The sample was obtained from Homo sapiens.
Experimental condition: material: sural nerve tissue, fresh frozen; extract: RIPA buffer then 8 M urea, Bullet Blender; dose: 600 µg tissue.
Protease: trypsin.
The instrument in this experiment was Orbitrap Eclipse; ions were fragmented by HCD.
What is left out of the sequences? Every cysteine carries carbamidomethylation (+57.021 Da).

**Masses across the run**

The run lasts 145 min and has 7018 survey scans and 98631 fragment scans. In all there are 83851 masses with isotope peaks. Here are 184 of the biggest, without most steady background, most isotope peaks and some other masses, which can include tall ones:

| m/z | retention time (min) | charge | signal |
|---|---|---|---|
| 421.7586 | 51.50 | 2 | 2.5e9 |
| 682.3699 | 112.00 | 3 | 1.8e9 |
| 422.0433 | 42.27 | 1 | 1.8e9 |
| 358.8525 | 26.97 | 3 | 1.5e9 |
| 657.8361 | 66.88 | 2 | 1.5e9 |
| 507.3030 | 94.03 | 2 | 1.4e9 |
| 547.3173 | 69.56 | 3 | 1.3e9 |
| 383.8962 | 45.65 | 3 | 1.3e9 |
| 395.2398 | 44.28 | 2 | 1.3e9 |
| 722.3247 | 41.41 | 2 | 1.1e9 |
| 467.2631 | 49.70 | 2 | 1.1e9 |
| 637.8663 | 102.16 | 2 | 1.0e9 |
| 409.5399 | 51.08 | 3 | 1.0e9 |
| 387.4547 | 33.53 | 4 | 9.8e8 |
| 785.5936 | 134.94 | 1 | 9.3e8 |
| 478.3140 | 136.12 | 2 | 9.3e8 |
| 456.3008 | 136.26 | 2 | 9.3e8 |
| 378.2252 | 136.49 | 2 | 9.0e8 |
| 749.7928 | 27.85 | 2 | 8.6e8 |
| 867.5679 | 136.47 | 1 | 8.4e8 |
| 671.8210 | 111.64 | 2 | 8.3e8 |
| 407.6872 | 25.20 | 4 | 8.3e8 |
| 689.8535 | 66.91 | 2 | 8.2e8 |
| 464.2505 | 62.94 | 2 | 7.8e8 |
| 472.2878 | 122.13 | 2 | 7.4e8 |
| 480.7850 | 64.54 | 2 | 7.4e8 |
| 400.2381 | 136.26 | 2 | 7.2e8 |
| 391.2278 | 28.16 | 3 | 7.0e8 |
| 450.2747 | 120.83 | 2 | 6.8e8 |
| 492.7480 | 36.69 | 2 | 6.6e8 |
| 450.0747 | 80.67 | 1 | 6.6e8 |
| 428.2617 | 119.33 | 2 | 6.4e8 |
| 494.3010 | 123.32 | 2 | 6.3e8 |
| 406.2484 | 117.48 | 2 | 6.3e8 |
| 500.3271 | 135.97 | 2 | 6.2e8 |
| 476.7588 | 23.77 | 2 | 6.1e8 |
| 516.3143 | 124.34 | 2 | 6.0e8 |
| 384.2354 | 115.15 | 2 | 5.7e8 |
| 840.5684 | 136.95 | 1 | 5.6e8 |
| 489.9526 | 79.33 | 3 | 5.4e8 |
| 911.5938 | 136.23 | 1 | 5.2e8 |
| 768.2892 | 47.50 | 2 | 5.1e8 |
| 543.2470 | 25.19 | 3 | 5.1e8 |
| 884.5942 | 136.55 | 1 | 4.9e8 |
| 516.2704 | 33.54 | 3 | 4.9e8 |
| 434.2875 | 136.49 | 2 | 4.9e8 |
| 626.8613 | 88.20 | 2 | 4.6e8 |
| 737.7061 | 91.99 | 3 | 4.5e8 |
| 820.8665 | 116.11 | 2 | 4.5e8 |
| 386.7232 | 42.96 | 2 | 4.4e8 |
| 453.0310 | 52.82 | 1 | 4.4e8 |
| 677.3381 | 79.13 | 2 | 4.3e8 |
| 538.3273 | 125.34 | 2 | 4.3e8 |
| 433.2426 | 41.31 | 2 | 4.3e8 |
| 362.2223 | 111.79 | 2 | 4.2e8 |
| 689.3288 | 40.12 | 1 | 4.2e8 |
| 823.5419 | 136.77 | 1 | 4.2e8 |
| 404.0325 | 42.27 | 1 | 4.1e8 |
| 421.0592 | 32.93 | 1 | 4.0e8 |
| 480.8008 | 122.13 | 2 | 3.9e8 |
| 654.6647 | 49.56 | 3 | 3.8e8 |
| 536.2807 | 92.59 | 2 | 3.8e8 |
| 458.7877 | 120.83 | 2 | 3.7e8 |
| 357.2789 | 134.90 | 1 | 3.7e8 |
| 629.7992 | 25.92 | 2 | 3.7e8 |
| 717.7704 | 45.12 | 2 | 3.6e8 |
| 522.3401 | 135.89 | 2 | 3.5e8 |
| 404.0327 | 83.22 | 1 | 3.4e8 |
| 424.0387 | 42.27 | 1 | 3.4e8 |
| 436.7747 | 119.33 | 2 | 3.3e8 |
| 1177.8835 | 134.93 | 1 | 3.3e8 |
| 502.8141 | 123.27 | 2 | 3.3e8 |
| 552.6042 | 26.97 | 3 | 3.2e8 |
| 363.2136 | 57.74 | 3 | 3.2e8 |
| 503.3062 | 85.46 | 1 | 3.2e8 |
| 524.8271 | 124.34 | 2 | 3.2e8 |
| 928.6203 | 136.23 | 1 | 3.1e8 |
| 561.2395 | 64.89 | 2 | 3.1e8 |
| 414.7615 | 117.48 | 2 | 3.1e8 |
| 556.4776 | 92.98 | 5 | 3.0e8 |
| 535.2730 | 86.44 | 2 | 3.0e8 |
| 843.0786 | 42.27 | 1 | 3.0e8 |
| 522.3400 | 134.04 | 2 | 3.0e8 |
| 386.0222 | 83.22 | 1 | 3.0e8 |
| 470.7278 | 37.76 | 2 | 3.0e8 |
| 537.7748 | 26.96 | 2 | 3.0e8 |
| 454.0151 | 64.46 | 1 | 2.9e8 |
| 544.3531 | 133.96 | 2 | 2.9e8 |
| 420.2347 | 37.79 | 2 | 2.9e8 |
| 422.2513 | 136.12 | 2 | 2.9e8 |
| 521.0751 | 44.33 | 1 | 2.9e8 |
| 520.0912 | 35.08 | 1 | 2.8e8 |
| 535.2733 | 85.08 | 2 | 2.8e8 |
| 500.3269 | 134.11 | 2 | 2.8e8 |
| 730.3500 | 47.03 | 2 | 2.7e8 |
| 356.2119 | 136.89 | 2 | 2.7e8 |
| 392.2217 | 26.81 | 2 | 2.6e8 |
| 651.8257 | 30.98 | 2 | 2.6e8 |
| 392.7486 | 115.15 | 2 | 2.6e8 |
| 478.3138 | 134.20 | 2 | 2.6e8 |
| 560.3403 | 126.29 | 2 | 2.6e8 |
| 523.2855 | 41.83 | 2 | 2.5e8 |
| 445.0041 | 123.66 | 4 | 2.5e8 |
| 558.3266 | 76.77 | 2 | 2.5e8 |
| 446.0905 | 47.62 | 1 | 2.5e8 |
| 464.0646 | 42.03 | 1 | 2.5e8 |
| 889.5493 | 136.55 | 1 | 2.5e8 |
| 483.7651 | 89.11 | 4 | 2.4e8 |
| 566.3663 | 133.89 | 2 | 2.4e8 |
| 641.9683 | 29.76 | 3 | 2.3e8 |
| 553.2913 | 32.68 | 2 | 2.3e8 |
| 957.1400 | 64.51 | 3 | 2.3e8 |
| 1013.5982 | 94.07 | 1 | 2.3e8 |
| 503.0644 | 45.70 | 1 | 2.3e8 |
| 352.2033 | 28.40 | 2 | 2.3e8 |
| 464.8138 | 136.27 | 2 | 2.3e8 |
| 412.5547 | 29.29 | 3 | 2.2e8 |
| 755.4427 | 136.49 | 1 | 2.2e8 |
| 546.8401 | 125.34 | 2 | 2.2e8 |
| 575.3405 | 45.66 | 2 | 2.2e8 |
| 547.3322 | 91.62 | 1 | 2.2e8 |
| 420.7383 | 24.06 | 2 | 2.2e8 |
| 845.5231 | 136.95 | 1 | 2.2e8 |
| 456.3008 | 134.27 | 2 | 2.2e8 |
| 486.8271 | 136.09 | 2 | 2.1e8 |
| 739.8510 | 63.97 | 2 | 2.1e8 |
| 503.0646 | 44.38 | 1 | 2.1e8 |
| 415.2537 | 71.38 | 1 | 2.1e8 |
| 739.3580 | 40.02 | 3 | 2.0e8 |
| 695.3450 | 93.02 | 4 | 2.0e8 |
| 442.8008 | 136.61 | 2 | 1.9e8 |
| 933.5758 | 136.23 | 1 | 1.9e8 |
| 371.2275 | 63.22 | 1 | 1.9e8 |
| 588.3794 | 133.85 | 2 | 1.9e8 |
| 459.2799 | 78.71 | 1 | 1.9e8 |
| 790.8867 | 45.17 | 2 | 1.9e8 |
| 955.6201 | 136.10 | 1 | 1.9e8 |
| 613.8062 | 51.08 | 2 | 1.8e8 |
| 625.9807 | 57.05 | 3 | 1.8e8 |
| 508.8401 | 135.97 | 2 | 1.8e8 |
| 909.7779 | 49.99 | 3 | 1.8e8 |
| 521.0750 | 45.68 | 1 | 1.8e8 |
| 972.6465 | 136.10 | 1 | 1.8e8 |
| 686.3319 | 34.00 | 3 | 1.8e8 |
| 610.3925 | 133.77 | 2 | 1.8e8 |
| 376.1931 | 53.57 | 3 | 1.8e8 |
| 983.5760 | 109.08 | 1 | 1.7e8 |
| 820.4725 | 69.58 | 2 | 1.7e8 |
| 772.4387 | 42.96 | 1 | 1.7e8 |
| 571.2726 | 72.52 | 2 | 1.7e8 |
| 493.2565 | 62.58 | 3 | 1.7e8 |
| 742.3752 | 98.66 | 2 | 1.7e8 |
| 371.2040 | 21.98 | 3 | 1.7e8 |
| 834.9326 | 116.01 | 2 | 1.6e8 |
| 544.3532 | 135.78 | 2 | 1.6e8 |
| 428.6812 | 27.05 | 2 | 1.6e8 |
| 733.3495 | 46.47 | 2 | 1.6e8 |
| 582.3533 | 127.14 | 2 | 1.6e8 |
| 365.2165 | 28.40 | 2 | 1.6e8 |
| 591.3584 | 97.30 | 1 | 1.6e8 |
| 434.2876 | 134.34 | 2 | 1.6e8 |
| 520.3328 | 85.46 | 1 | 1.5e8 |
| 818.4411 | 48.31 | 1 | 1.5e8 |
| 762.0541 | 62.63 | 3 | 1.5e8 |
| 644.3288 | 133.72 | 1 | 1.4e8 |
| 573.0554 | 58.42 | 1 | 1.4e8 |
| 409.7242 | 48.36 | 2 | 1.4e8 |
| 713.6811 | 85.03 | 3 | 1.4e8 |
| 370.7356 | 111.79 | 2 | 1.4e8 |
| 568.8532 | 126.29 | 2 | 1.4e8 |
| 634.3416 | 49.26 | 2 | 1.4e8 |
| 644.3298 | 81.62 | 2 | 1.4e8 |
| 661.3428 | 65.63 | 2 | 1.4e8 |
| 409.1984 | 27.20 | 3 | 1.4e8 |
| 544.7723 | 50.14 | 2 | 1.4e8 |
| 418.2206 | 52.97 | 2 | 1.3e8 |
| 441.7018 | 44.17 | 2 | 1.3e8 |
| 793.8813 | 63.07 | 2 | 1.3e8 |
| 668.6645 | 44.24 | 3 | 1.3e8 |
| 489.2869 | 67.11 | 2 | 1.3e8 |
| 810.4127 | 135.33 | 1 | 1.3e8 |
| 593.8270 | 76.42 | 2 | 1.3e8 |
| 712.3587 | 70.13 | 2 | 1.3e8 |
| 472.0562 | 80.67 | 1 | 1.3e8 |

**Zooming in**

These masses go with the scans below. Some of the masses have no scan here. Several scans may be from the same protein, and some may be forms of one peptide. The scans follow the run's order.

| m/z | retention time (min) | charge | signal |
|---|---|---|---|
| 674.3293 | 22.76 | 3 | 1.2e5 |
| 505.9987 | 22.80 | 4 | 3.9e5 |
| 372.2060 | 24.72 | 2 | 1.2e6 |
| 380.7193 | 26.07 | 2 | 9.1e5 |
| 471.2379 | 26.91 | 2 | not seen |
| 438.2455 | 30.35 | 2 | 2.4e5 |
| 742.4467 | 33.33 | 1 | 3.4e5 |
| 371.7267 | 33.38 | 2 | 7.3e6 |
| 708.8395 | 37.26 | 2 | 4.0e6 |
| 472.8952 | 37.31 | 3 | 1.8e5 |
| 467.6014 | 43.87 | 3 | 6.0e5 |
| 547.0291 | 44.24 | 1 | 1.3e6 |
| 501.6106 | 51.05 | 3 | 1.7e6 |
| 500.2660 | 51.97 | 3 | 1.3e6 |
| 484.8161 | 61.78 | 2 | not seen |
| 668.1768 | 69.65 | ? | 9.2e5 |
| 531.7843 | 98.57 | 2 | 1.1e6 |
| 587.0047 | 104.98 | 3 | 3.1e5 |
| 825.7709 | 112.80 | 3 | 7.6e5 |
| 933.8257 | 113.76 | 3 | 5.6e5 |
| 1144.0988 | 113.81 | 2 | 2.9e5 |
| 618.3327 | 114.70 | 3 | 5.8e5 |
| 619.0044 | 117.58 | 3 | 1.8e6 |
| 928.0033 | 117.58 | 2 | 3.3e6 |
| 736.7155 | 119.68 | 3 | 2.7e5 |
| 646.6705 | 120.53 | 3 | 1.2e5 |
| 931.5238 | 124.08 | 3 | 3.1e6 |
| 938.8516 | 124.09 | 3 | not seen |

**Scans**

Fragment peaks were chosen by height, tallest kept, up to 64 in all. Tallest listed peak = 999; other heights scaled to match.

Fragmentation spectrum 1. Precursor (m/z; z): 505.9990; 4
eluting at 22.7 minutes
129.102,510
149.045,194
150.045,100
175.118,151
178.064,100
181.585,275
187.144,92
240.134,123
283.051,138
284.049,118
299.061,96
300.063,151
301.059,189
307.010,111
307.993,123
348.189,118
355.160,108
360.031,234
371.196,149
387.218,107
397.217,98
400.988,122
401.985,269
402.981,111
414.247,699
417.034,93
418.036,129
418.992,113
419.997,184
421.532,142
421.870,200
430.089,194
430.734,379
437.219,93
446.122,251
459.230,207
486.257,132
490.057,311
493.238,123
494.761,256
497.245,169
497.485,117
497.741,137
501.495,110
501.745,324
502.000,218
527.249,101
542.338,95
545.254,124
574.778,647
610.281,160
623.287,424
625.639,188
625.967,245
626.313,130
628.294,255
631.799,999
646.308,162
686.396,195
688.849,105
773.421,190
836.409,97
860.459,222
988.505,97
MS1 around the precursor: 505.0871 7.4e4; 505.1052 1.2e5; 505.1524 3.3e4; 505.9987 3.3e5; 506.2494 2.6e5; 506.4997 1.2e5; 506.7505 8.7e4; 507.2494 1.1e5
Sequence: EKDTATLNCQSSGSKPAAR
Confidence: 99%
Also possible: none
Protein: Cell adhesion molecule 3 (CADM3, Q8N126)
Identified fragments:
ion	m/z
y1	175.118
y4	414.247
y5	542.338
y7	686.396
y8	773.421
y8²⁺	387.218
y9	860.459
y9²⁺	430.734
y10	988.505
y10²⁺	494.761
y11²⁺	574.778
y12²⁺	631.799
y12³⁺	421.532
y13³⁺	459.230
b5	545.254
b6	646.308
b8²⁺	437.219
y4-NH3	397.217
y10-NH3²⁺	486.257
y12-NH3²⁺	623.287
b2-H2O	240.134
b3-H2O	355.160
b5-H2O	527.249
b6-H2O	628.294
b7-H2O²⁺	371.196
precursor-H2O⁴⁺	501.495
precursor-NH3⁴⁺	501.745
y12³⁺ M+1	421.870
precursor-NH3⁴⁺ M+1	502.000

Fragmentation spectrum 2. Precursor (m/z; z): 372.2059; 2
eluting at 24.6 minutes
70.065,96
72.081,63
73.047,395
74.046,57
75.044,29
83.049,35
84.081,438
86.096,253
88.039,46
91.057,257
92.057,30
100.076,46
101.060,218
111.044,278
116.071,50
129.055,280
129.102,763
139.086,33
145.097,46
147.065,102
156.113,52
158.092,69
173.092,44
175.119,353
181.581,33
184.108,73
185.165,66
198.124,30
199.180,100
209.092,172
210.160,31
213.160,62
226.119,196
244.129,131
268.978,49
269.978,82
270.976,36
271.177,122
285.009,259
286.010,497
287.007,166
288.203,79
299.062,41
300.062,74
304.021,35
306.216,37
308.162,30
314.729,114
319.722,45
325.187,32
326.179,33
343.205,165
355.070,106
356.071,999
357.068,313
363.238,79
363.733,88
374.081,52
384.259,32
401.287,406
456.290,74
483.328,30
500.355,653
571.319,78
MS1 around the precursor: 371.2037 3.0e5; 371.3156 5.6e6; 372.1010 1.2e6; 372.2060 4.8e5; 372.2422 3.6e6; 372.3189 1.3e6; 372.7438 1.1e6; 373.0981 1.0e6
Sequence: ATADPLR
Confidence: 75%
Also possible: none
Protein: Sorbin and SH3 domain-containing protein 1 (SORBS1, Q9BX66), if the peptide is right
Identified fragments:
ion	m/z
y1	175.119
y2	288.203
y5	571.319
b2	173.092
b3	244.129
y1-NH3	158.092
y2-NH3	271.177
b3-H2O	226.119
a2	145.097
imm(P)	70.065
imm(L/I)	86.096
imm(D)	88.039

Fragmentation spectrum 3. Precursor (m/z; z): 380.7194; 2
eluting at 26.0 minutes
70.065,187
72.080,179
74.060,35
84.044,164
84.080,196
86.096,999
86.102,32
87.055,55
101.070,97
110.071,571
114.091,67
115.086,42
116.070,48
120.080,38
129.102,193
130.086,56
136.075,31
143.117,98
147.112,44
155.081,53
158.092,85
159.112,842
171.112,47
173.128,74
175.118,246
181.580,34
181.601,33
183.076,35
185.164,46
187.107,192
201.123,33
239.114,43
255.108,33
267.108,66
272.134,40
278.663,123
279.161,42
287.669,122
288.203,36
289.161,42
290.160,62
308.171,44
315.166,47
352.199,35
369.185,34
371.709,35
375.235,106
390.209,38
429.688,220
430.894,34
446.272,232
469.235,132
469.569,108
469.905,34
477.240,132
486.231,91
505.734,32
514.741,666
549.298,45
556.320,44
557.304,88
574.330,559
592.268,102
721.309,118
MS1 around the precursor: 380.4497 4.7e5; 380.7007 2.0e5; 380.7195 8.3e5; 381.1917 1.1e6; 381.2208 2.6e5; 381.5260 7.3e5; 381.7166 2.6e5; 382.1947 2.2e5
Sequence: SVQASLR
Confidence: 95%
Also possible: none
Protein: Sushi domain-containing protein 2 (SUSD2, Q9UGT4)
Identified fragments:
ion	m/z
y1	175.118
y2	288.203
y3	375.235
y4	446.272
y5	574.330
y5²⁺	287.669
b2	187.107
b3	315.166
y1-NH3	158.092
y5-H2O	556.320
y5-NH3	557.304
y5-H2O²⁺	278.663
a2	159.112
int(SL-CO)	173.128
int(SL)	201.123
imm(V)	72.080
imm(Q-NH3)	84.044
imm(L/I)	86.096
imm(Q)	101.070
Looks chimeric with: LGIHEDSTNR (3+), giving b2 171.112, y2 289.161, y3 390.209, y4 477.240, y5 592.268, y6 721.309

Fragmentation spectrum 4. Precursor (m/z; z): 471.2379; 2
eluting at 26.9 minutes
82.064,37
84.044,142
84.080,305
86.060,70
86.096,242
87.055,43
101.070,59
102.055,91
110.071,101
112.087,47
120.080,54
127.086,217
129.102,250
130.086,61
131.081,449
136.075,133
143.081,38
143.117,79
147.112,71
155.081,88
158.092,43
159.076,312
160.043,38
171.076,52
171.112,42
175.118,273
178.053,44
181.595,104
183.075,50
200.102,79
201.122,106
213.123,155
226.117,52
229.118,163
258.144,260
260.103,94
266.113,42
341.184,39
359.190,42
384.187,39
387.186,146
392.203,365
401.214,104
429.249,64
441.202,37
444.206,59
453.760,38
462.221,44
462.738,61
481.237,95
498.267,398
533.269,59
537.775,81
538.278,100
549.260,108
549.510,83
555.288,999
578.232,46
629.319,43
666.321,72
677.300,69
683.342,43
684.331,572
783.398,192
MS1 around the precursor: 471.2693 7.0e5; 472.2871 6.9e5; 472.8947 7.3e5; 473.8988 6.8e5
Sequence: SAVEGPPER
Confidence: 99%
Also possible: none
Protein: Immunoglobulin alpha-2 heavy chain (P0DOX2)
Identified fragments:
ion	m/z
y1	175.118
y3	401.214
y4	498.267
y5	555.288
y6	684.331
y7	783.398
y7²⁺	392.203
b2	159.076
b3	258.144
b4	387.186
b5	444.206
y1-NH3	158.092
y3-NH3	384.187
y4-NH3	481.237
y6-H2O	666.321
a2	131.081
a4	359.190
int(GP-CO)	127.086
int(AV-CO)	143.117
int(GP)	155.081
int(AV)	171.112
int(VE-CO)	201.122
int(VE)	229.118
imm(E-H2O)	84.044
imm(E)	102.055
imm(R-NH3)	112.087

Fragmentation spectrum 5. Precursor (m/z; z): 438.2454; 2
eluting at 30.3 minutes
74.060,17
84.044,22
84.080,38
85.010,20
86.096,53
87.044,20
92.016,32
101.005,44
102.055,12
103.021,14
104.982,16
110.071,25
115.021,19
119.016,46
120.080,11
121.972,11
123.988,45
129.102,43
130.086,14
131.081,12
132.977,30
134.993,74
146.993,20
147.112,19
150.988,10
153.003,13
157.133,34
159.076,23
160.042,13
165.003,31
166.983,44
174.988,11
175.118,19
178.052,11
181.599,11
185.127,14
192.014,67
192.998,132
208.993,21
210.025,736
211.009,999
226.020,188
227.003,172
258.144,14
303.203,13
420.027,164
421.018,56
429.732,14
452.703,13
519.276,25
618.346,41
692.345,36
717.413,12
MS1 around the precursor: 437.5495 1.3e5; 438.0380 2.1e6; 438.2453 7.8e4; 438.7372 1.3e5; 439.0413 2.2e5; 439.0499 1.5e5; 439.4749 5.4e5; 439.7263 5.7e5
Sequence: TGVVTDGVK
Confidence: 90%
Also possible: none
Protein: Electron transfer flavoprotein subunit beta (ETFB, P38117)
Identified fragments:
ion	m/z
y1	147.112
y3	303.203
y5	519.276
y6	618.346
y7	717.413
b2	159.076
b3	258.144
y1-H2O	129.102
y1-NH3	130.086
a1	74.060
a2	131.081
precursor-NH3²⁺	429.732
imm(K-NH3)	84.080

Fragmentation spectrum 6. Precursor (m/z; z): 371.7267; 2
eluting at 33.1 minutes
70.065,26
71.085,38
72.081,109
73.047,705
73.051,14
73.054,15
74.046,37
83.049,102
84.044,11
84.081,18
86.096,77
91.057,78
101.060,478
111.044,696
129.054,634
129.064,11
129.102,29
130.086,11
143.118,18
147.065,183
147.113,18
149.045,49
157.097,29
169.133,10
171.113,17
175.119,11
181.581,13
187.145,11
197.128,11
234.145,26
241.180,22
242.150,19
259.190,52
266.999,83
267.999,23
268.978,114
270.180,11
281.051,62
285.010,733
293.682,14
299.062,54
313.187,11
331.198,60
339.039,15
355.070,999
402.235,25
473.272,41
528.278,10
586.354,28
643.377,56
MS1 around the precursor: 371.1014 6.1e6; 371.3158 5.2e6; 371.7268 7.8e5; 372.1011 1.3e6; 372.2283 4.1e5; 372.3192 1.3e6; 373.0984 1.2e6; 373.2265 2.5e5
Sequence: VGLAAPSK
Confidence: 90%
Also possible: none
Protein: Periaxin (PRX, Q9BXM0)
Identified fragments:
ion	m/z
y1	147.113
y2	234.145
y3	331.198
y4	402.235
y5	473.272
y6	586.354
y6²⁺	293.682
y7	643.377
b2	157.097
b3	270.180
y1-NH3	130.086
y3-H2O	313.187
a2	129.102
imm(P)	70.065
imm(V)	72.081
imm(K-NH3)	84.081
imm(L/I)	86.096

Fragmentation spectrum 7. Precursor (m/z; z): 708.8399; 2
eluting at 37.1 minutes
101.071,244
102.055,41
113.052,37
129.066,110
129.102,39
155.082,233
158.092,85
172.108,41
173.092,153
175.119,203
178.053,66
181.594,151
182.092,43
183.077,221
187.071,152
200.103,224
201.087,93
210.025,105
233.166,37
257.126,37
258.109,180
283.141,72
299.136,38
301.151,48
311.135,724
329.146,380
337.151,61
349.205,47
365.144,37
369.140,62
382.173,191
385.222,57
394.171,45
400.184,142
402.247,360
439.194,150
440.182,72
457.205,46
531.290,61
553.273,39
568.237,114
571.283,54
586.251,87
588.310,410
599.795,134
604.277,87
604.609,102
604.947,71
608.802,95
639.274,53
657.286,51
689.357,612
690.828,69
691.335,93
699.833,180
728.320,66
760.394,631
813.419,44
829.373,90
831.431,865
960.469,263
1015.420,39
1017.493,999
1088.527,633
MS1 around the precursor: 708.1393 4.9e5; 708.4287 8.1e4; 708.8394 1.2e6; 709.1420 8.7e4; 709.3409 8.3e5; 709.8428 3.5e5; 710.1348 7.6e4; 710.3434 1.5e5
Sequence: EAQAGEAATGEGGLR
Confidence: 99%
Also possible: none
Protein: Periaxin (PRX, Q9BXM0)
Identified fragments:
ion	m/z
y1	175.119
y4	402.247
y5	531.290
y6	588.310
y7	689.357
y8	760.394
y9	831.431
y10	960.469
y11	1017.493
y12	1088.527
y13²⁺	608.802
b2	201.087
b3	329.146
b4	400.184
b5	457.205
b6	586.251
b7	657.286
b8	728.320
b9	829.373
b11	1015.420
y1-NH3	158.092
y4-NH3	385.222
y6-NH3	571.283
y9-H2O	813.419
y13-H2O²⁺	599.795
b2-H2O	183.077
b3-H2O	311.135
b4-H2O	382.173
b5-H2O	439.194
b5-NH3	440.182
b6-H2O	568.237
b7-H2O	639.274
a1	102.055
a2	173.092
a3	301.151
precursor-H2O²⁺	699.833
int(AG)	129.066
int(AQ-CO)	172.108
int(GE)	187.071
int(AQ)	200.103
int(QAG)	257.126
int(AGE)	258.109
imm(Q)	101.071

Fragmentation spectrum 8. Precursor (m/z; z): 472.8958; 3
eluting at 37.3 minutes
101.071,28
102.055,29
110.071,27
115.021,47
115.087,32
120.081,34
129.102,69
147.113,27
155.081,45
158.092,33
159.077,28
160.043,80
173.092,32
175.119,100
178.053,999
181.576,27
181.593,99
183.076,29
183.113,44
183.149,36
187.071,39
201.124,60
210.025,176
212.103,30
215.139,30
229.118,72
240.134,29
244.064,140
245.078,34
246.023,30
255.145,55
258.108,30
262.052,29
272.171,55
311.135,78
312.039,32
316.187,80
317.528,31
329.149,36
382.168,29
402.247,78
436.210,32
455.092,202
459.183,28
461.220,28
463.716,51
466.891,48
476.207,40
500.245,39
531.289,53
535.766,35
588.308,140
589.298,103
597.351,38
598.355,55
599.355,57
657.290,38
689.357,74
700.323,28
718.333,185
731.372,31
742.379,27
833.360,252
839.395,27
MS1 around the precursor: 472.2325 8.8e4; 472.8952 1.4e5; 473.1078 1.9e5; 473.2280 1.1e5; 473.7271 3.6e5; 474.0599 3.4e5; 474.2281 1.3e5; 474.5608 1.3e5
The same neutral mass as scan 7, at another charge and at about the same time. The peaks in common include scan 7's b3, b7, y1, y4, y5, y6 and y7.
Sequence: EAQAGEAATGEGGLR
Confidence: 99%
Also possible: none
Protein: Periaxin (PRX, Q9BXM0)
Identified fragments:
ion	m/z
y1	175.119
y4	402.247
y5	531.289
y6	588.308
y7	689.357
b3	329.149
b7	657.290
y1-NH3	158.092
y8-H2O	742.379
y11-H2O²⁺	500.245
y12-H2O²⁺	535.766
b2-H2O	183.076
b3-H2O	311.135
b4-H2O	382.168
a1	102.055
a2	173.092
precursor-H2O³⁺	466.891
imm(Q)	101.071

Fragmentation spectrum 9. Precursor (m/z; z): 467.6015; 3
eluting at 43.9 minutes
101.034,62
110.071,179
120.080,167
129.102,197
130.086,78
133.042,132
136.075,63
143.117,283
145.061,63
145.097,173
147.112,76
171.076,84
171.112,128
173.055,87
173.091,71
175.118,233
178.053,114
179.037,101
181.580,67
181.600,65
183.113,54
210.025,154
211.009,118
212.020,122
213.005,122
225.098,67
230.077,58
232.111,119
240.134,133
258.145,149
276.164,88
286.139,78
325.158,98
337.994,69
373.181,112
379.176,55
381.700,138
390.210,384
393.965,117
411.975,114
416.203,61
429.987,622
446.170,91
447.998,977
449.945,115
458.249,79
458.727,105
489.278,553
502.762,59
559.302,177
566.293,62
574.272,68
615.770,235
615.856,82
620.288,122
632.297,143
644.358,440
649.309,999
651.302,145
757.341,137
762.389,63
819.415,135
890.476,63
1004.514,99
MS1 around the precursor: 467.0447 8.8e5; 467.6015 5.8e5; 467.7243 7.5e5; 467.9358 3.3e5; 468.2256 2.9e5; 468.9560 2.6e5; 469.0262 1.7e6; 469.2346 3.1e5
Sequence: IGIINYSHKVEK
Confidence: 99%
Also possible: none
Protein: Collagen alpha-1(XXVIII) chain (COL28A1, Q2UY09)
Identified fragments:
ion	m/z
y1	147.112
y7	890.476
y8	1004.514
y8²⁺	502.762
y9²⁺	559.302
y11²⁺	644.358
b2	171.112
y1-H2O	129.102
y1-NH3	130.086
y2-H2O	258.145
a2	143.117
imm(H)	110.071
imm(Y)	136.075

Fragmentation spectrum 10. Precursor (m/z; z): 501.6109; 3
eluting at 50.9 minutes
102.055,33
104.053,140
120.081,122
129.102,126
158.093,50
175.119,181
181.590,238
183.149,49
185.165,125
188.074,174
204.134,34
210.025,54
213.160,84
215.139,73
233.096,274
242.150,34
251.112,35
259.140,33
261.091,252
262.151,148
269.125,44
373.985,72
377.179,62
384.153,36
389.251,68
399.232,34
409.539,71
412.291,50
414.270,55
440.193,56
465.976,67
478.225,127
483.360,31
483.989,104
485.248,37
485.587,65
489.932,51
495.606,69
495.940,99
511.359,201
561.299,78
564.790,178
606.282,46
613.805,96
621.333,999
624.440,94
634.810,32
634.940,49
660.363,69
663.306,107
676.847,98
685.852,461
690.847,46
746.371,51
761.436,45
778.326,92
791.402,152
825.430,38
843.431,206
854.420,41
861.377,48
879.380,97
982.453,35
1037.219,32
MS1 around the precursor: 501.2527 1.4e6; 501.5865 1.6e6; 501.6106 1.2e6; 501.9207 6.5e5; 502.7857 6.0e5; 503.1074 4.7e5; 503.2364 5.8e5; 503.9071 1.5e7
Sequence: KVALVITDGQTDSR
Confidence: 99%
Also possible: none
Protein: Collagen alpha-1(XXVIII) chain (COL28A1, Q2UY09)
Identified fragments:
ion	m/z
y1	175.119
y2	262.151
y3	377.179
y4	478.225
y5	606.282
y6	663.306
y7	778.326
y8	879.380
y8²⁺	440.193
b4	412.291
b5	511.359
b6	624.440
b12²⁺	621.333
y1-NH3	158.093
y8-H2O	861.377
precursor-H2O³⁺	495.606
precursor-NH3³⁺	495.940

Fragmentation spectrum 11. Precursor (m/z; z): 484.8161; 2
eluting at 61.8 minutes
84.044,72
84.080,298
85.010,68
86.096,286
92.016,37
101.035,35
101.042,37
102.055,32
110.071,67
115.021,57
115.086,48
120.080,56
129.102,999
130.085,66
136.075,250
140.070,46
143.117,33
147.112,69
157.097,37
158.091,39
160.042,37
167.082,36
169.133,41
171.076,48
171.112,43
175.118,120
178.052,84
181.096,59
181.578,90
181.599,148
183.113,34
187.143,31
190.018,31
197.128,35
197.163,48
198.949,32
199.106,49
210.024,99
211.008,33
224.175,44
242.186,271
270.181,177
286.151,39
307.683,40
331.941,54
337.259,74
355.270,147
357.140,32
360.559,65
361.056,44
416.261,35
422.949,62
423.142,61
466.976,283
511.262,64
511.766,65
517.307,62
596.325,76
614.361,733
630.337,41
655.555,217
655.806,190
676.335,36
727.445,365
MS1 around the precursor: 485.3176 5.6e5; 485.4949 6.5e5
Sequence: LKLPTLGAR
Confidence: 98%
Also possible: none
Protein: Periaxin (PRX, Q9BXM0)
Identified fragments:
ion	m/z
y1	175.118
y4	416.261
y5	517.307
y6	614.361
y6²⁺	307.683
y7	727.445
b2	242.186
b3	355.270
y1-NH3	158.091
y3-NH3	286.151
b2-H2O	224.175
b3-H2O	337.259
imm(K-NH3)	84.080
imm(L/I)	86.096

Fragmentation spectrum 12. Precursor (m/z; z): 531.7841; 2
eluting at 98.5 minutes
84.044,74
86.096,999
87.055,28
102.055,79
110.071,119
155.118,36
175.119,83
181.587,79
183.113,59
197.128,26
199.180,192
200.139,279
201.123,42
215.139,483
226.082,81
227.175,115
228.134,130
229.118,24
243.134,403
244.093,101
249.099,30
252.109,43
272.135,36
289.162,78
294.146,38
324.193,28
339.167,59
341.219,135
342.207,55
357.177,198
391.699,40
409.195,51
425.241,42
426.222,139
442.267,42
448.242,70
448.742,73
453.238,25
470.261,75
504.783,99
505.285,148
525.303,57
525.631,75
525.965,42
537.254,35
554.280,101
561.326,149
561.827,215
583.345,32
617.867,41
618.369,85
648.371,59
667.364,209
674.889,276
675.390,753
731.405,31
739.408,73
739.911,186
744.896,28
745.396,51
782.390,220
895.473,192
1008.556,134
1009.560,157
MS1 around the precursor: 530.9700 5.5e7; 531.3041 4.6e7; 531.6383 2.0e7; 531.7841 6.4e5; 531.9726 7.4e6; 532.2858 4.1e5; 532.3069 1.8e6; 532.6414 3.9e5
Sequence: none found
A peptide near this m/z would explain some peaks: LENLLLLDLQHNR (3+), giving y1 175.119, b2 243.134, y2 289.162, b3 357.177, y3 426.222, b4 470.261, y4 554.280, b5 583.345, y5 667.364, y6 782.390, y7 895.473, y8 1008.556

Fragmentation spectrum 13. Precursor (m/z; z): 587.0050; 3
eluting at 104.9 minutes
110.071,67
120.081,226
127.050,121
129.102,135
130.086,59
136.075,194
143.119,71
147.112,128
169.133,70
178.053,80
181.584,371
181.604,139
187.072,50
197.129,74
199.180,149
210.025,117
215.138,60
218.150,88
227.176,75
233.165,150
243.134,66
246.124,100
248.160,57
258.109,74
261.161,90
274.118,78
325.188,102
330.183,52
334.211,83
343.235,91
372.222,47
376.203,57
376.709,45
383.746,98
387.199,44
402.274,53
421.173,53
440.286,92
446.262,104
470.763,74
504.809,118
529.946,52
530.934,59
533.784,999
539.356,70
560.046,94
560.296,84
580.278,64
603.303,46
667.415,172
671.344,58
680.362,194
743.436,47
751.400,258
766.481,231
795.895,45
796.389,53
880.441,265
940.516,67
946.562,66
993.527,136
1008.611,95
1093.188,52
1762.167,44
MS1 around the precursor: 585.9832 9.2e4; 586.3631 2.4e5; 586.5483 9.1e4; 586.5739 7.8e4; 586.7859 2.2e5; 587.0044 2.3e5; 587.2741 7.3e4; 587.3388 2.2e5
Sequence: KLTPVQVLEYGEAIAK
Confidence: 99%
Also possible: none
Protein: Sorbin and SH3 domain-containing protein 1 (SORBS1, Q9BX66)
Identified fragments:
ion	m/z
y1	147.112
y2	218.150
y4	402.274
y7	751.400
y7²⁺	376.203
y8	880.441
y9	993.527
b3	343.235
b4	440.286
b5	539.356
b6	667.415
b6²⁺	334.211
b7	766.481
b7²⁺	383.746
b9	1008.611
b9²⁺	504.809
y1-H2O	129.102
y1-NH3	130.086
int(GEA)	258.109
int(PVQ)	325.188
int(YGEA)	421.173
imm(Y)	136.075

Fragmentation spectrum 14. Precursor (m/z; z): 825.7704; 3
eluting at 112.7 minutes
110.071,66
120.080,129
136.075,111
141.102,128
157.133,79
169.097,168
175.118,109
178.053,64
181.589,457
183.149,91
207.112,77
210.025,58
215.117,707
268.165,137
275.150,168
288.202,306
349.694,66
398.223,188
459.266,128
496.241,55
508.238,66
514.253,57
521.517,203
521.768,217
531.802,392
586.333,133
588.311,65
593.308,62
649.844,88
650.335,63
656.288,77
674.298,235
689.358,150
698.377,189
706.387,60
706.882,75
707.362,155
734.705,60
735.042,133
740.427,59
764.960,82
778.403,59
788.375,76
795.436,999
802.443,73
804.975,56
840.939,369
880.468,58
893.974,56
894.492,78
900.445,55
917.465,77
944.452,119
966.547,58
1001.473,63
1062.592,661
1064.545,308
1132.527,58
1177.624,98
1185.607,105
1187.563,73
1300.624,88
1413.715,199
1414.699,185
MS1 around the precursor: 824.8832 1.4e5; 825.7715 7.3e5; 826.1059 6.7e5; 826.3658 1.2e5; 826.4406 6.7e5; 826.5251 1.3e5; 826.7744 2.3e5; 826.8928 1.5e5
Sequence: unidentified

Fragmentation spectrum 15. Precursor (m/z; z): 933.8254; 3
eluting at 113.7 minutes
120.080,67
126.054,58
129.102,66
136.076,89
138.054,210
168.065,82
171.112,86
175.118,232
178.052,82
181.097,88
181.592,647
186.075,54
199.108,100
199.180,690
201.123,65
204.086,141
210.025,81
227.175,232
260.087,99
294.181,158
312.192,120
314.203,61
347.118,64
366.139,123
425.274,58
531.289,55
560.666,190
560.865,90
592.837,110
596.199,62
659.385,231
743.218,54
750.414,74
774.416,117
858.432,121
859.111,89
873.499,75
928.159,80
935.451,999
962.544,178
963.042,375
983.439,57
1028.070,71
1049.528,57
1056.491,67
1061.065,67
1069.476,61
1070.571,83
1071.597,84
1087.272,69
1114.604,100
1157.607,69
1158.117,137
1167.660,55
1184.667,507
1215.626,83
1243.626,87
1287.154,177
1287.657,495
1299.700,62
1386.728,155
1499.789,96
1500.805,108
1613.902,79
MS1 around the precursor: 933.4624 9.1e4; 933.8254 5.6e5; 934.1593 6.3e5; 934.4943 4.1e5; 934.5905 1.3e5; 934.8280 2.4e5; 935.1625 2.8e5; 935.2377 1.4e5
Sequence: LISGDSSSEPTLLLSDPTLVDKIQDR
Confidence: 99%
Also possible: none
Protein: Collagen alpha-1(XXVIII) chain (COL28A1, Q2UY09)
Identified fragments:
ion	m/z
y1	175.118
y4	531.289
y5	659.385
y6	774.416
y10	1184.667
y10²⁺	592.837
y11	1299.700
y12	1386.728
y13	1499.789
y13²⁺	750.414
y17²⁺	962.544
y19²⁺	1070.571
y21²⁺	1157.607
y23²⁺	1243.626
y24²⁺	1287.154
y24³⁺	858.432
b2	227.175
b3	314.203
b15	1500.805
y10-NH3	1167.660
b11-H2O	1056.491
a2	199.180
precursor-NH3³⁺	928.159
int(SGD)	260.087
int(PTL-H2O)	294.181
int(PTL)	312.192
int(SGDS)	347.118
int(PTLL)	425.274
y17²⁺ M+1	963.042
y21²⁺ M+1	1158.117
y24²⁺ M+1	1287.657

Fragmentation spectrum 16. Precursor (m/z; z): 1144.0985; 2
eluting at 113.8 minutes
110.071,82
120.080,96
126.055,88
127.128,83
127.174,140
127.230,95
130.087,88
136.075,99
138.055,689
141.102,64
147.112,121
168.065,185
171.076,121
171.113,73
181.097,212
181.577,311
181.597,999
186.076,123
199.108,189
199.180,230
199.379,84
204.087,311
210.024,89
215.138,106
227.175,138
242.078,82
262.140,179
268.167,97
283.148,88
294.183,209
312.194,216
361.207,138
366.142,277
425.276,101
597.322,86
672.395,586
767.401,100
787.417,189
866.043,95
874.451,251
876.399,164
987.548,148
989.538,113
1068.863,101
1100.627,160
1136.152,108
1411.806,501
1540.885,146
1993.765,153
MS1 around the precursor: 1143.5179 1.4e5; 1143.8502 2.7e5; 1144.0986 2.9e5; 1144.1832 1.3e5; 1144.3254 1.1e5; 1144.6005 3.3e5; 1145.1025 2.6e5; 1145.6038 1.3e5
Against scan 15, the neutral mass is about 512.27 Da lighter. Recurring here: that scan's b2. Shifted by that mass: that scan's y5 to 147.112 (y1 here), y6 to 262.140 (y2 here), y10 to 672.395 (y6 here), y11 to 787.417 (y7 here), y12 to 874.451 (y8 here).
Sequence: LISGDSSSEPTLLLSDPTLVDK
Confidence: 90%
Also possible: none
Protein: Collagen alpha-1(XXVIII) chain (COL28A1, Q2UY09)
Identified fragments:
ion	m/z
y1	147.112
y2	262.140
y3	361.207
y6	672.395
y7	787.417
y8	874.451
y9	987.548
y10	1100.627
y13	1411.806
b2	227.175
b9	876.399
y1-NH3	130.087
a2	199.180
int(PTL-H2O)	294.183
int(PTL)	312.194
int(PTLL)	425.276

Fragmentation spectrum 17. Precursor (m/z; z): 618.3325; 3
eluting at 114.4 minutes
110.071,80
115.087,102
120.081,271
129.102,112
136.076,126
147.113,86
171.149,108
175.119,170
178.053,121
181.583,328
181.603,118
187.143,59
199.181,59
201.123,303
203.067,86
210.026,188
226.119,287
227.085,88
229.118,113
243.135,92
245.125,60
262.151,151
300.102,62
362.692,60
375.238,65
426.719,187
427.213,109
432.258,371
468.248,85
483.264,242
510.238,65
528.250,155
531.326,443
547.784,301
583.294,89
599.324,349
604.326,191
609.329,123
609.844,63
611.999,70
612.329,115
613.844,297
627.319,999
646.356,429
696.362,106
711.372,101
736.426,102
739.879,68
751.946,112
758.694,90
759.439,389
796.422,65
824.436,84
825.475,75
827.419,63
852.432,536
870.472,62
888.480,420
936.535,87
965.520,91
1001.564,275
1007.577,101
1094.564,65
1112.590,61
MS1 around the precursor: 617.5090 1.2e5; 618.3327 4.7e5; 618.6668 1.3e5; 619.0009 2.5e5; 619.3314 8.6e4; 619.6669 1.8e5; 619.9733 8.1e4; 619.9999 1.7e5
Sequence: M(+15.99)PT(-18.01)VTVPQLELDVGLSR
Confidence: 40%
Also possible: M(+15.99)PTVT(-18.01)VPQLELDVGLSR (40%)
Too few site-determining ions to place the modification firmly.
Protein: Periaxin (PRX, Q9BXM0), if the peptide is right
Identified fragments, assuming the first:
ion	m/z
y1	175.119
y2	262.151
y3	375.238
y4	432.258
y5	531.326
y6	646.356
y7	759.439
y8	888.480
y9	1001.564
y11²⁺	613.844
b5	528.250
b6	627.319
b8	852.432
b9	965.520
b10	1094.564
y2-NH3	245.125
y8-H2O	870.472
y10-NH3	1112.590
b2-H2O	227.085
b5-H2O	510.238
a6	599.324
a8	824.436
precursor-H2O³⁺	612.329
int(VT)	201.123
int(PQ)	226.119
int(LD)	229.118
int(LE)	243.135
int(PQLE)	468.248
int(PQLELD)	696.362

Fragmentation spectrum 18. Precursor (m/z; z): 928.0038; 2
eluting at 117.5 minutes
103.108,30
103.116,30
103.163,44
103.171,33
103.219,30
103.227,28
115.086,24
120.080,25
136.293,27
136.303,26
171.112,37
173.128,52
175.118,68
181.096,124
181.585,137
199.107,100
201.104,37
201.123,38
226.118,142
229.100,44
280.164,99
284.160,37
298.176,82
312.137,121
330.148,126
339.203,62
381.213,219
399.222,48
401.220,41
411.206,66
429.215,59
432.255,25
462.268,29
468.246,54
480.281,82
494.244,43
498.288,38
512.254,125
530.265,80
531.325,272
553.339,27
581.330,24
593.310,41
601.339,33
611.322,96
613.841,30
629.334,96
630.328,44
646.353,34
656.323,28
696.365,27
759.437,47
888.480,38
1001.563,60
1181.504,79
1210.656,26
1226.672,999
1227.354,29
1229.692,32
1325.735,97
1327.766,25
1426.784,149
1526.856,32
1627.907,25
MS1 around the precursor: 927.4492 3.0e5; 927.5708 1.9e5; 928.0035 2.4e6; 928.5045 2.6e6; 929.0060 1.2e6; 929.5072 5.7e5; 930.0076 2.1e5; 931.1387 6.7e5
Sequence: MPTVTVPQLELDVGLSR
Confidence: 99%
Also possible: none
Protein: Periaxin (PRX, Q9BXM0)
Identified fragments:
ion	m/z
y1	175.118
y4	432.255
y5	531.325
y6	646.353
y7	759.437
y8	888.480
y9	1001.563
y11	1226.672
y11²⁺	613.841
y12	1325.735
y13	1426.784
b2	229.100
b3	330.148
b4	429.215
b5	530.265
b6	629.334
b3-H2O	312.137
b4-H2O	411.206
b5-H2O	512.254
b6-H2O	611.322
a2	201.104
a4	401.220
a6	601.339
int(GL)	171.112
int(TV-CO)	173.128
int(PT-H2O)	181.096
int(PT)	199.107
int(TV)	201.123
int(PQ)	226.118
int(PTV-H2O)	280.164
int(PTV)	298.176
int(PQL)	339.203
int(PTVT)	399.222
int(PQLE)	468.246
int(PTVTV)	498.288
int(PQLEL)	581.330

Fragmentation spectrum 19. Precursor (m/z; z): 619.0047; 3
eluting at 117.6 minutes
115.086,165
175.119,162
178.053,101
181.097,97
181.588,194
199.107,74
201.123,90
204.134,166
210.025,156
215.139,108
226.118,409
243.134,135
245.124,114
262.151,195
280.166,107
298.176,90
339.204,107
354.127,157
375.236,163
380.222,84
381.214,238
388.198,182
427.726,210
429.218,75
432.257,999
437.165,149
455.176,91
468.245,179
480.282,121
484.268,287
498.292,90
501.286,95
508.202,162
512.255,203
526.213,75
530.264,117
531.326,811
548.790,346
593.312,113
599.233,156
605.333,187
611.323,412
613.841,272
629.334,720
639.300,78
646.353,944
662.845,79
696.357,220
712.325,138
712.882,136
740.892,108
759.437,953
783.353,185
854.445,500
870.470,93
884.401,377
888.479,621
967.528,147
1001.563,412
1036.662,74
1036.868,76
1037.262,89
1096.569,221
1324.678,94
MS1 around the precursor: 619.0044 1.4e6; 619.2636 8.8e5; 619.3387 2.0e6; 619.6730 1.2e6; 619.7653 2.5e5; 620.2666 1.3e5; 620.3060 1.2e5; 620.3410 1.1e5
Same neutral mass as scan 18, at another charge and at about the same time. The peaks in common include that scan's y1, y4, y5, y6, y7, y8, y9 and y11²⁺.
Sequence: MPTVTVPQLELDVGLSR
Confidence: 85%
Also possible: PMTVTVPQLELDVGLSR (10%)
Two adjacent residues could be the other way round.
Protein: Periaxin (PRX, Q9BXM0)
Identified fragments, assuming the first:
ion	m/z
y1	175.119
y2	262.151
y3	375.236
y4	432.257
y5	531.326
y6	646.353
y7	759.437
y7²⁺	380.222
y8	888.479
y9	1001.563
y9²⁺	501.286
y11²⁺	613.841
b4	429.218
b5	530.264
b6	629.334
b8	854.445
b9	967.528
b10	1096.569
b12	1324.678
y2-NH3	245.124
y8-H2O	870.470
y11-NH3²⁺	605.333
b5-H2O	512.255
b6-H2O	611.323
int(PT-H2O)	181.097
int(PT)	199.107
int(TV)	201.123
int(LE-CO)	215.139
int(PQ)	226.118
int(LE)	243.134
int(PTV-H2O)	280.166
int(PTV)	298.176
int(PQL)	339.204
int(PQLE)	468.245
int(PTVTV)	498.292
int(PQLELD)	696.357

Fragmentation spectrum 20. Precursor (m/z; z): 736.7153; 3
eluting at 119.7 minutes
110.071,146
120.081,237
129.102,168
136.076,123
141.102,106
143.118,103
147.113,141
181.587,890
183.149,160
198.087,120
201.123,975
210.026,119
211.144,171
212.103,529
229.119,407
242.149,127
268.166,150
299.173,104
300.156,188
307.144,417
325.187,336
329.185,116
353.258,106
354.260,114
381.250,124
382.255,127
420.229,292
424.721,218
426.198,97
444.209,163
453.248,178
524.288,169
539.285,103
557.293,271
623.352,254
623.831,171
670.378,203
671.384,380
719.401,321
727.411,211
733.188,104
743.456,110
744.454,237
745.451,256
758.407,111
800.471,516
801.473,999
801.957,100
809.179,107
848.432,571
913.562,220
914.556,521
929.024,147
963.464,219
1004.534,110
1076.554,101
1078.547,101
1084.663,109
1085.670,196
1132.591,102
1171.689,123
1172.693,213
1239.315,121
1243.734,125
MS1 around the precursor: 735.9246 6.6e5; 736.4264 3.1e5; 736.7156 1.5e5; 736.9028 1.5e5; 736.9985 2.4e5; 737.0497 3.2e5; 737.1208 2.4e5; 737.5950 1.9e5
Sequence: LAALQFSSSVQIDPPFSSWK
Confidence: 90%
Also possible: none
Protein: Collagen alpha-1(XXVIII) chain (COL28A1, Q2UY09)
Identified fragments:
ion	m/z
y1	147.113
y3	420.229
y7	848.432
y7²⁺	424.721
y8	963.464
y9	1076.554
b10	1004.534
b11	1132.591
y1-H2O	129.102
imm(F)	120.081
Looks chimeric with: DIASGLIGPLIICK (2+), giving b2 229.119, b3 300.156, y2 307.144, b5 444.209, b6 557.293, b7 670.378, y7 800.471, y8 913.562

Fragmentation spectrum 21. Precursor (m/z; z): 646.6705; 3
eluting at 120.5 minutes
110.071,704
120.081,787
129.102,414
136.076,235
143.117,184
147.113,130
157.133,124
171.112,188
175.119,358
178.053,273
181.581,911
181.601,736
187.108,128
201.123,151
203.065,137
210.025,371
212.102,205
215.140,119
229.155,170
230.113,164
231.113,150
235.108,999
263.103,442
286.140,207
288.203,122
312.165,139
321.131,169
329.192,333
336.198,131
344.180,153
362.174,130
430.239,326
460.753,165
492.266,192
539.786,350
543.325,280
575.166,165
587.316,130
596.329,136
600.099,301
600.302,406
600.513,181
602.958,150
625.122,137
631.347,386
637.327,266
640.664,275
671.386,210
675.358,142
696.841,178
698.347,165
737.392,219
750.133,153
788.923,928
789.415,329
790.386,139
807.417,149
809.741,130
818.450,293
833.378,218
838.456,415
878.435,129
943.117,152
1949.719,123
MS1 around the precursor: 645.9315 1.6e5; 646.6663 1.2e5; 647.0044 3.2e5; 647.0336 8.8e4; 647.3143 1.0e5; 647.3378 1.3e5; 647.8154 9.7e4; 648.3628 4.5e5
Sequence: DFVDSLSDKIFQLTPGR
Confidence: 99%
Also possible: none
Protein: Collagen alpha-1(XXVIII) chain (COL28A1, Q2UY09)
Identified fragments:
ion	m/z
y1	175.119
y3	329.192
y4	430.239
y5	543.325
y6	671.386
y6²⁺	336.198
y7	818.450
y11²⁺	631.347
y14²⁺	788.923
y15²⁺	838.456
b2	263.103
b3	362.174
b12²⁺	698.347
y3-NH3	312.165
a2	235.108
precursor-H2O³⁺	640.664
imm(F)	120.081

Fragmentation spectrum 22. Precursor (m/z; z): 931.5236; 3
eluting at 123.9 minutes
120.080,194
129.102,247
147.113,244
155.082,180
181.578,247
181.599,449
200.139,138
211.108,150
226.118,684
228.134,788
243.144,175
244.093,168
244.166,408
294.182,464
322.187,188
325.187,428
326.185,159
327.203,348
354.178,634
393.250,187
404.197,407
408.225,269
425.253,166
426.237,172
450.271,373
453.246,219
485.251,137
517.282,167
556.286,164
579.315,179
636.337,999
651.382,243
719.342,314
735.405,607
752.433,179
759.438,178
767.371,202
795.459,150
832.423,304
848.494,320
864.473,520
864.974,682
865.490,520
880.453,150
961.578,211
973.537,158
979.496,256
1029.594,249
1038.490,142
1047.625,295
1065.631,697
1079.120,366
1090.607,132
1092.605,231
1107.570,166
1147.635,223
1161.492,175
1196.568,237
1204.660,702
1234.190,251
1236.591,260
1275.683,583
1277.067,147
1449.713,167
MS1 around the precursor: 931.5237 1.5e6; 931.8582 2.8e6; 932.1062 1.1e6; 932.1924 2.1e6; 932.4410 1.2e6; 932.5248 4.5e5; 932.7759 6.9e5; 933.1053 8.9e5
Sequence: VQVPQVTLSLPGAQVAGGELLVGEGVFK
Confidence: 99%
Also possible: none
Protein: Periaxin (PRX, Q9BXM0)
Identified fragments:
ion	m/z
y1	147.113
y2	294.182
y3	393.250
y4	450.271
y5	579.315
y6	636.337
y7	735.405
y8	848.494
y9	961.578
y10	1090.607
y11	1147.635
y12	1204.660
y13	1275.683
y18²⁺	864.473
b2	228.134
b3	327.203
b6	651.382
b7	752.433
b10	1065.631
y1-H2O	129.102
b2-NH3	211.108
b10-H2O	1047.625
a2	200.139
int(PG)	155.082
int(PQ)	226.118
int(GGE)	244.093
int(QVP)	325.187
int(PGAQ)	354.178
int(PQVT)	426.237
int(QVPQ)	453.246
imm(F)	120.080
y18²⁺ M+1	864.974

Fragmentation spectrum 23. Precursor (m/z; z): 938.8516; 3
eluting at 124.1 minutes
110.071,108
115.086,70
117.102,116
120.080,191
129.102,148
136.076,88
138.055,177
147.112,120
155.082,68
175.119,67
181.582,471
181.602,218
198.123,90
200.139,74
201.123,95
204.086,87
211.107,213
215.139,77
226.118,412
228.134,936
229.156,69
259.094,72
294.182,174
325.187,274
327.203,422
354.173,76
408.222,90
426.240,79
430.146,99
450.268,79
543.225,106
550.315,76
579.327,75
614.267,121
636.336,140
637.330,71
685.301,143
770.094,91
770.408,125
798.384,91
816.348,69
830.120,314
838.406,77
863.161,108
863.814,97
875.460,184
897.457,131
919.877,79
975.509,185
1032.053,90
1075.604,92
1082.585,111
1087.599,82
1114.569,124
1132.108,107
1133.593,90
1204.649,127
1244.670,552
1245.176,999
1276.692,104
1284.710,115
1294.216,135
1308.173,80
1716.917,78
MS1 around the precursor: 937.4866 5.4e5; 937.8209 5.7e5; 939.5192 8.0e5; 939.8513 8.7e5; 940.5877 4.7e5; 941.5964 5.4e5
Sequence: VQVPQVTLSLPGAQVAGGELLVGEGVFK + a sodium ion in place of a proton (+21.982 Da) (site open)
Confidence: 40%
Also possible: none
Protein: Periaxin (PRX, Q9BXM0), if the peptide is right
Identified fragments:
ion	m/z
y1	147.112
y2	294.182
y4	450.268
y6	636.336
y18²⁺	875.460
y20²⁺	975.509
y21²⁺	1032.053
y22²⁺	1082.585
y23²⁺	1132.108
y25²⁺	1244.670
y25³⁺	830.120
y26²⁺	1294.216
b2	228.134
b3	327.203
y1-H2O	129.102
b2-NH3	211.107
a2	200.139
int(PGA)	226.118
int(QVP)	325.187
imm(F)	120.080
y25²⁺ M+1	1245.176

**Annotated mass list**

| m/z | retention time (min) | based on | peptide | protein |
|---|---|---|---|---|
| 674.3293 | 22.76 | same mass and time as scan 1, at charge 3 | EKDTATLNCQSSGSKPAAR | CADM3 |
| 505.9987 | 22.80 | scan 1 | EKDTATLNCQSSGSKPAAR | CADM3 |
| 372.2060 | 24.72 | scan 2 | ATADPLR (uncertain) | SORBS1, if the peptide is right |
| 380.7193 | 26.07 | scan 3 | SVQASLR | SUSD2 |
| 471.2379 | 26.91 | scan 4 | SAVEGPPER | Immunoglobulin alpha-2 heavy chain (P0DOX2) |
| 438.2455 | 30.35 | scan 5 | TGVVTDGVK | ETFB |
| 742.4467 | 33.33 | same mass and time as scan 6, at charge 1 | VGLAAPSK | PRX |
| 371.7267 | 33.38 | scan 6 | VGLAAPSK | PRX |
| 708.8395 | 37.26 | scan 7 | EAQAGEAATGEGGLR | PRX |
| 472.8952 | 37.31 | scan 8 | EAQAGEAATGEGGLR | PRX |
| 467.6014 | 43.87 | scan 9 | IGIINYSHKVEK | COL28A1 |
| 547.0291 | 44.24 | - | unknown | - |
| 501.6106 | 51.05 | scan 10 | KVALVITDGQTDSR | COL28A1 |
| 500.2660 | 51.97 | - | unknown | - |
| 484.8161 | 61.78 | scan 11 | LKLPTLGAR | PRX |
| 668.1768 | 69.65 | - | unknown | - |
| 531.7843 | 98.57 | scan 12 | unknown | - |
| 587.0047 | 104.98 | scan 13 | KLTPVQVLEYGEAIAK | SORBS1 |
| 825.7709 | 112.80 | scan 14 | unknown | - |
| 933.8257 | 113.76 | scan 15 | LISGDSSSEPTLLLSDPTLVDKIQDR | COL28A1 |
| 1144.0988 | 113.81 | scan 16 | LISGDSSSEPTLLLSDPTLVDK | COL28A1 |
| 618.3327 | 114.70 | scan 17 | M(+15.99)PT(-18.01)VTVPQLELDVGLSR (only a guess) | PRX, if the peptide is right |
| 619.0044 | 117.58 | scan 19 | MPTVTVPQLELDVGLSR | PRX |
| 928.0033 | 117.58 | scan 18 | MPTVTVPQLELDVGLSR | PRX |
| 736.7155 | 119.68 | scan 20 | LAALQFSSSVQIDPPFSSWK | COL28A1 |
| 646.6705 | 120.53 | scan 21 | DFVDSLSDKIFQLTPGR | COL28A1 |
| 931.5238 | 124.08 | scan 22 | VQVPQVTLSLPGAQVAGGELLVGEGVFK | PRX |
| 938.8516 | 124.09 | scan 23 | VQVPQVTLSLPGAQVAGGELLVGEGVFK and a sodium ion in place of a proton (+21.982 Da), position not fixed by the fragments (only a guess) | PRX, if the peptide is right |

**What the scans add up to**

- Scans 6, 7, 8, 11, 18, 19 and 22: 5 peptides of Periaxin (PRX, Q9BXM0). These scans cover residues 1185-1253 and 1381-1388 of its 1461 residues. Scans 17 and 23 may belong here too.
- Scans 9, 10, 15, 16, 20 and 21: 6 peptides of Collagen alpha-1(XXVIII) chain (COL28A1, Q2UY09). These scans cover residues 69-85, 93-112, 201-226, 837-848 and 897-910 of its 1125 residues.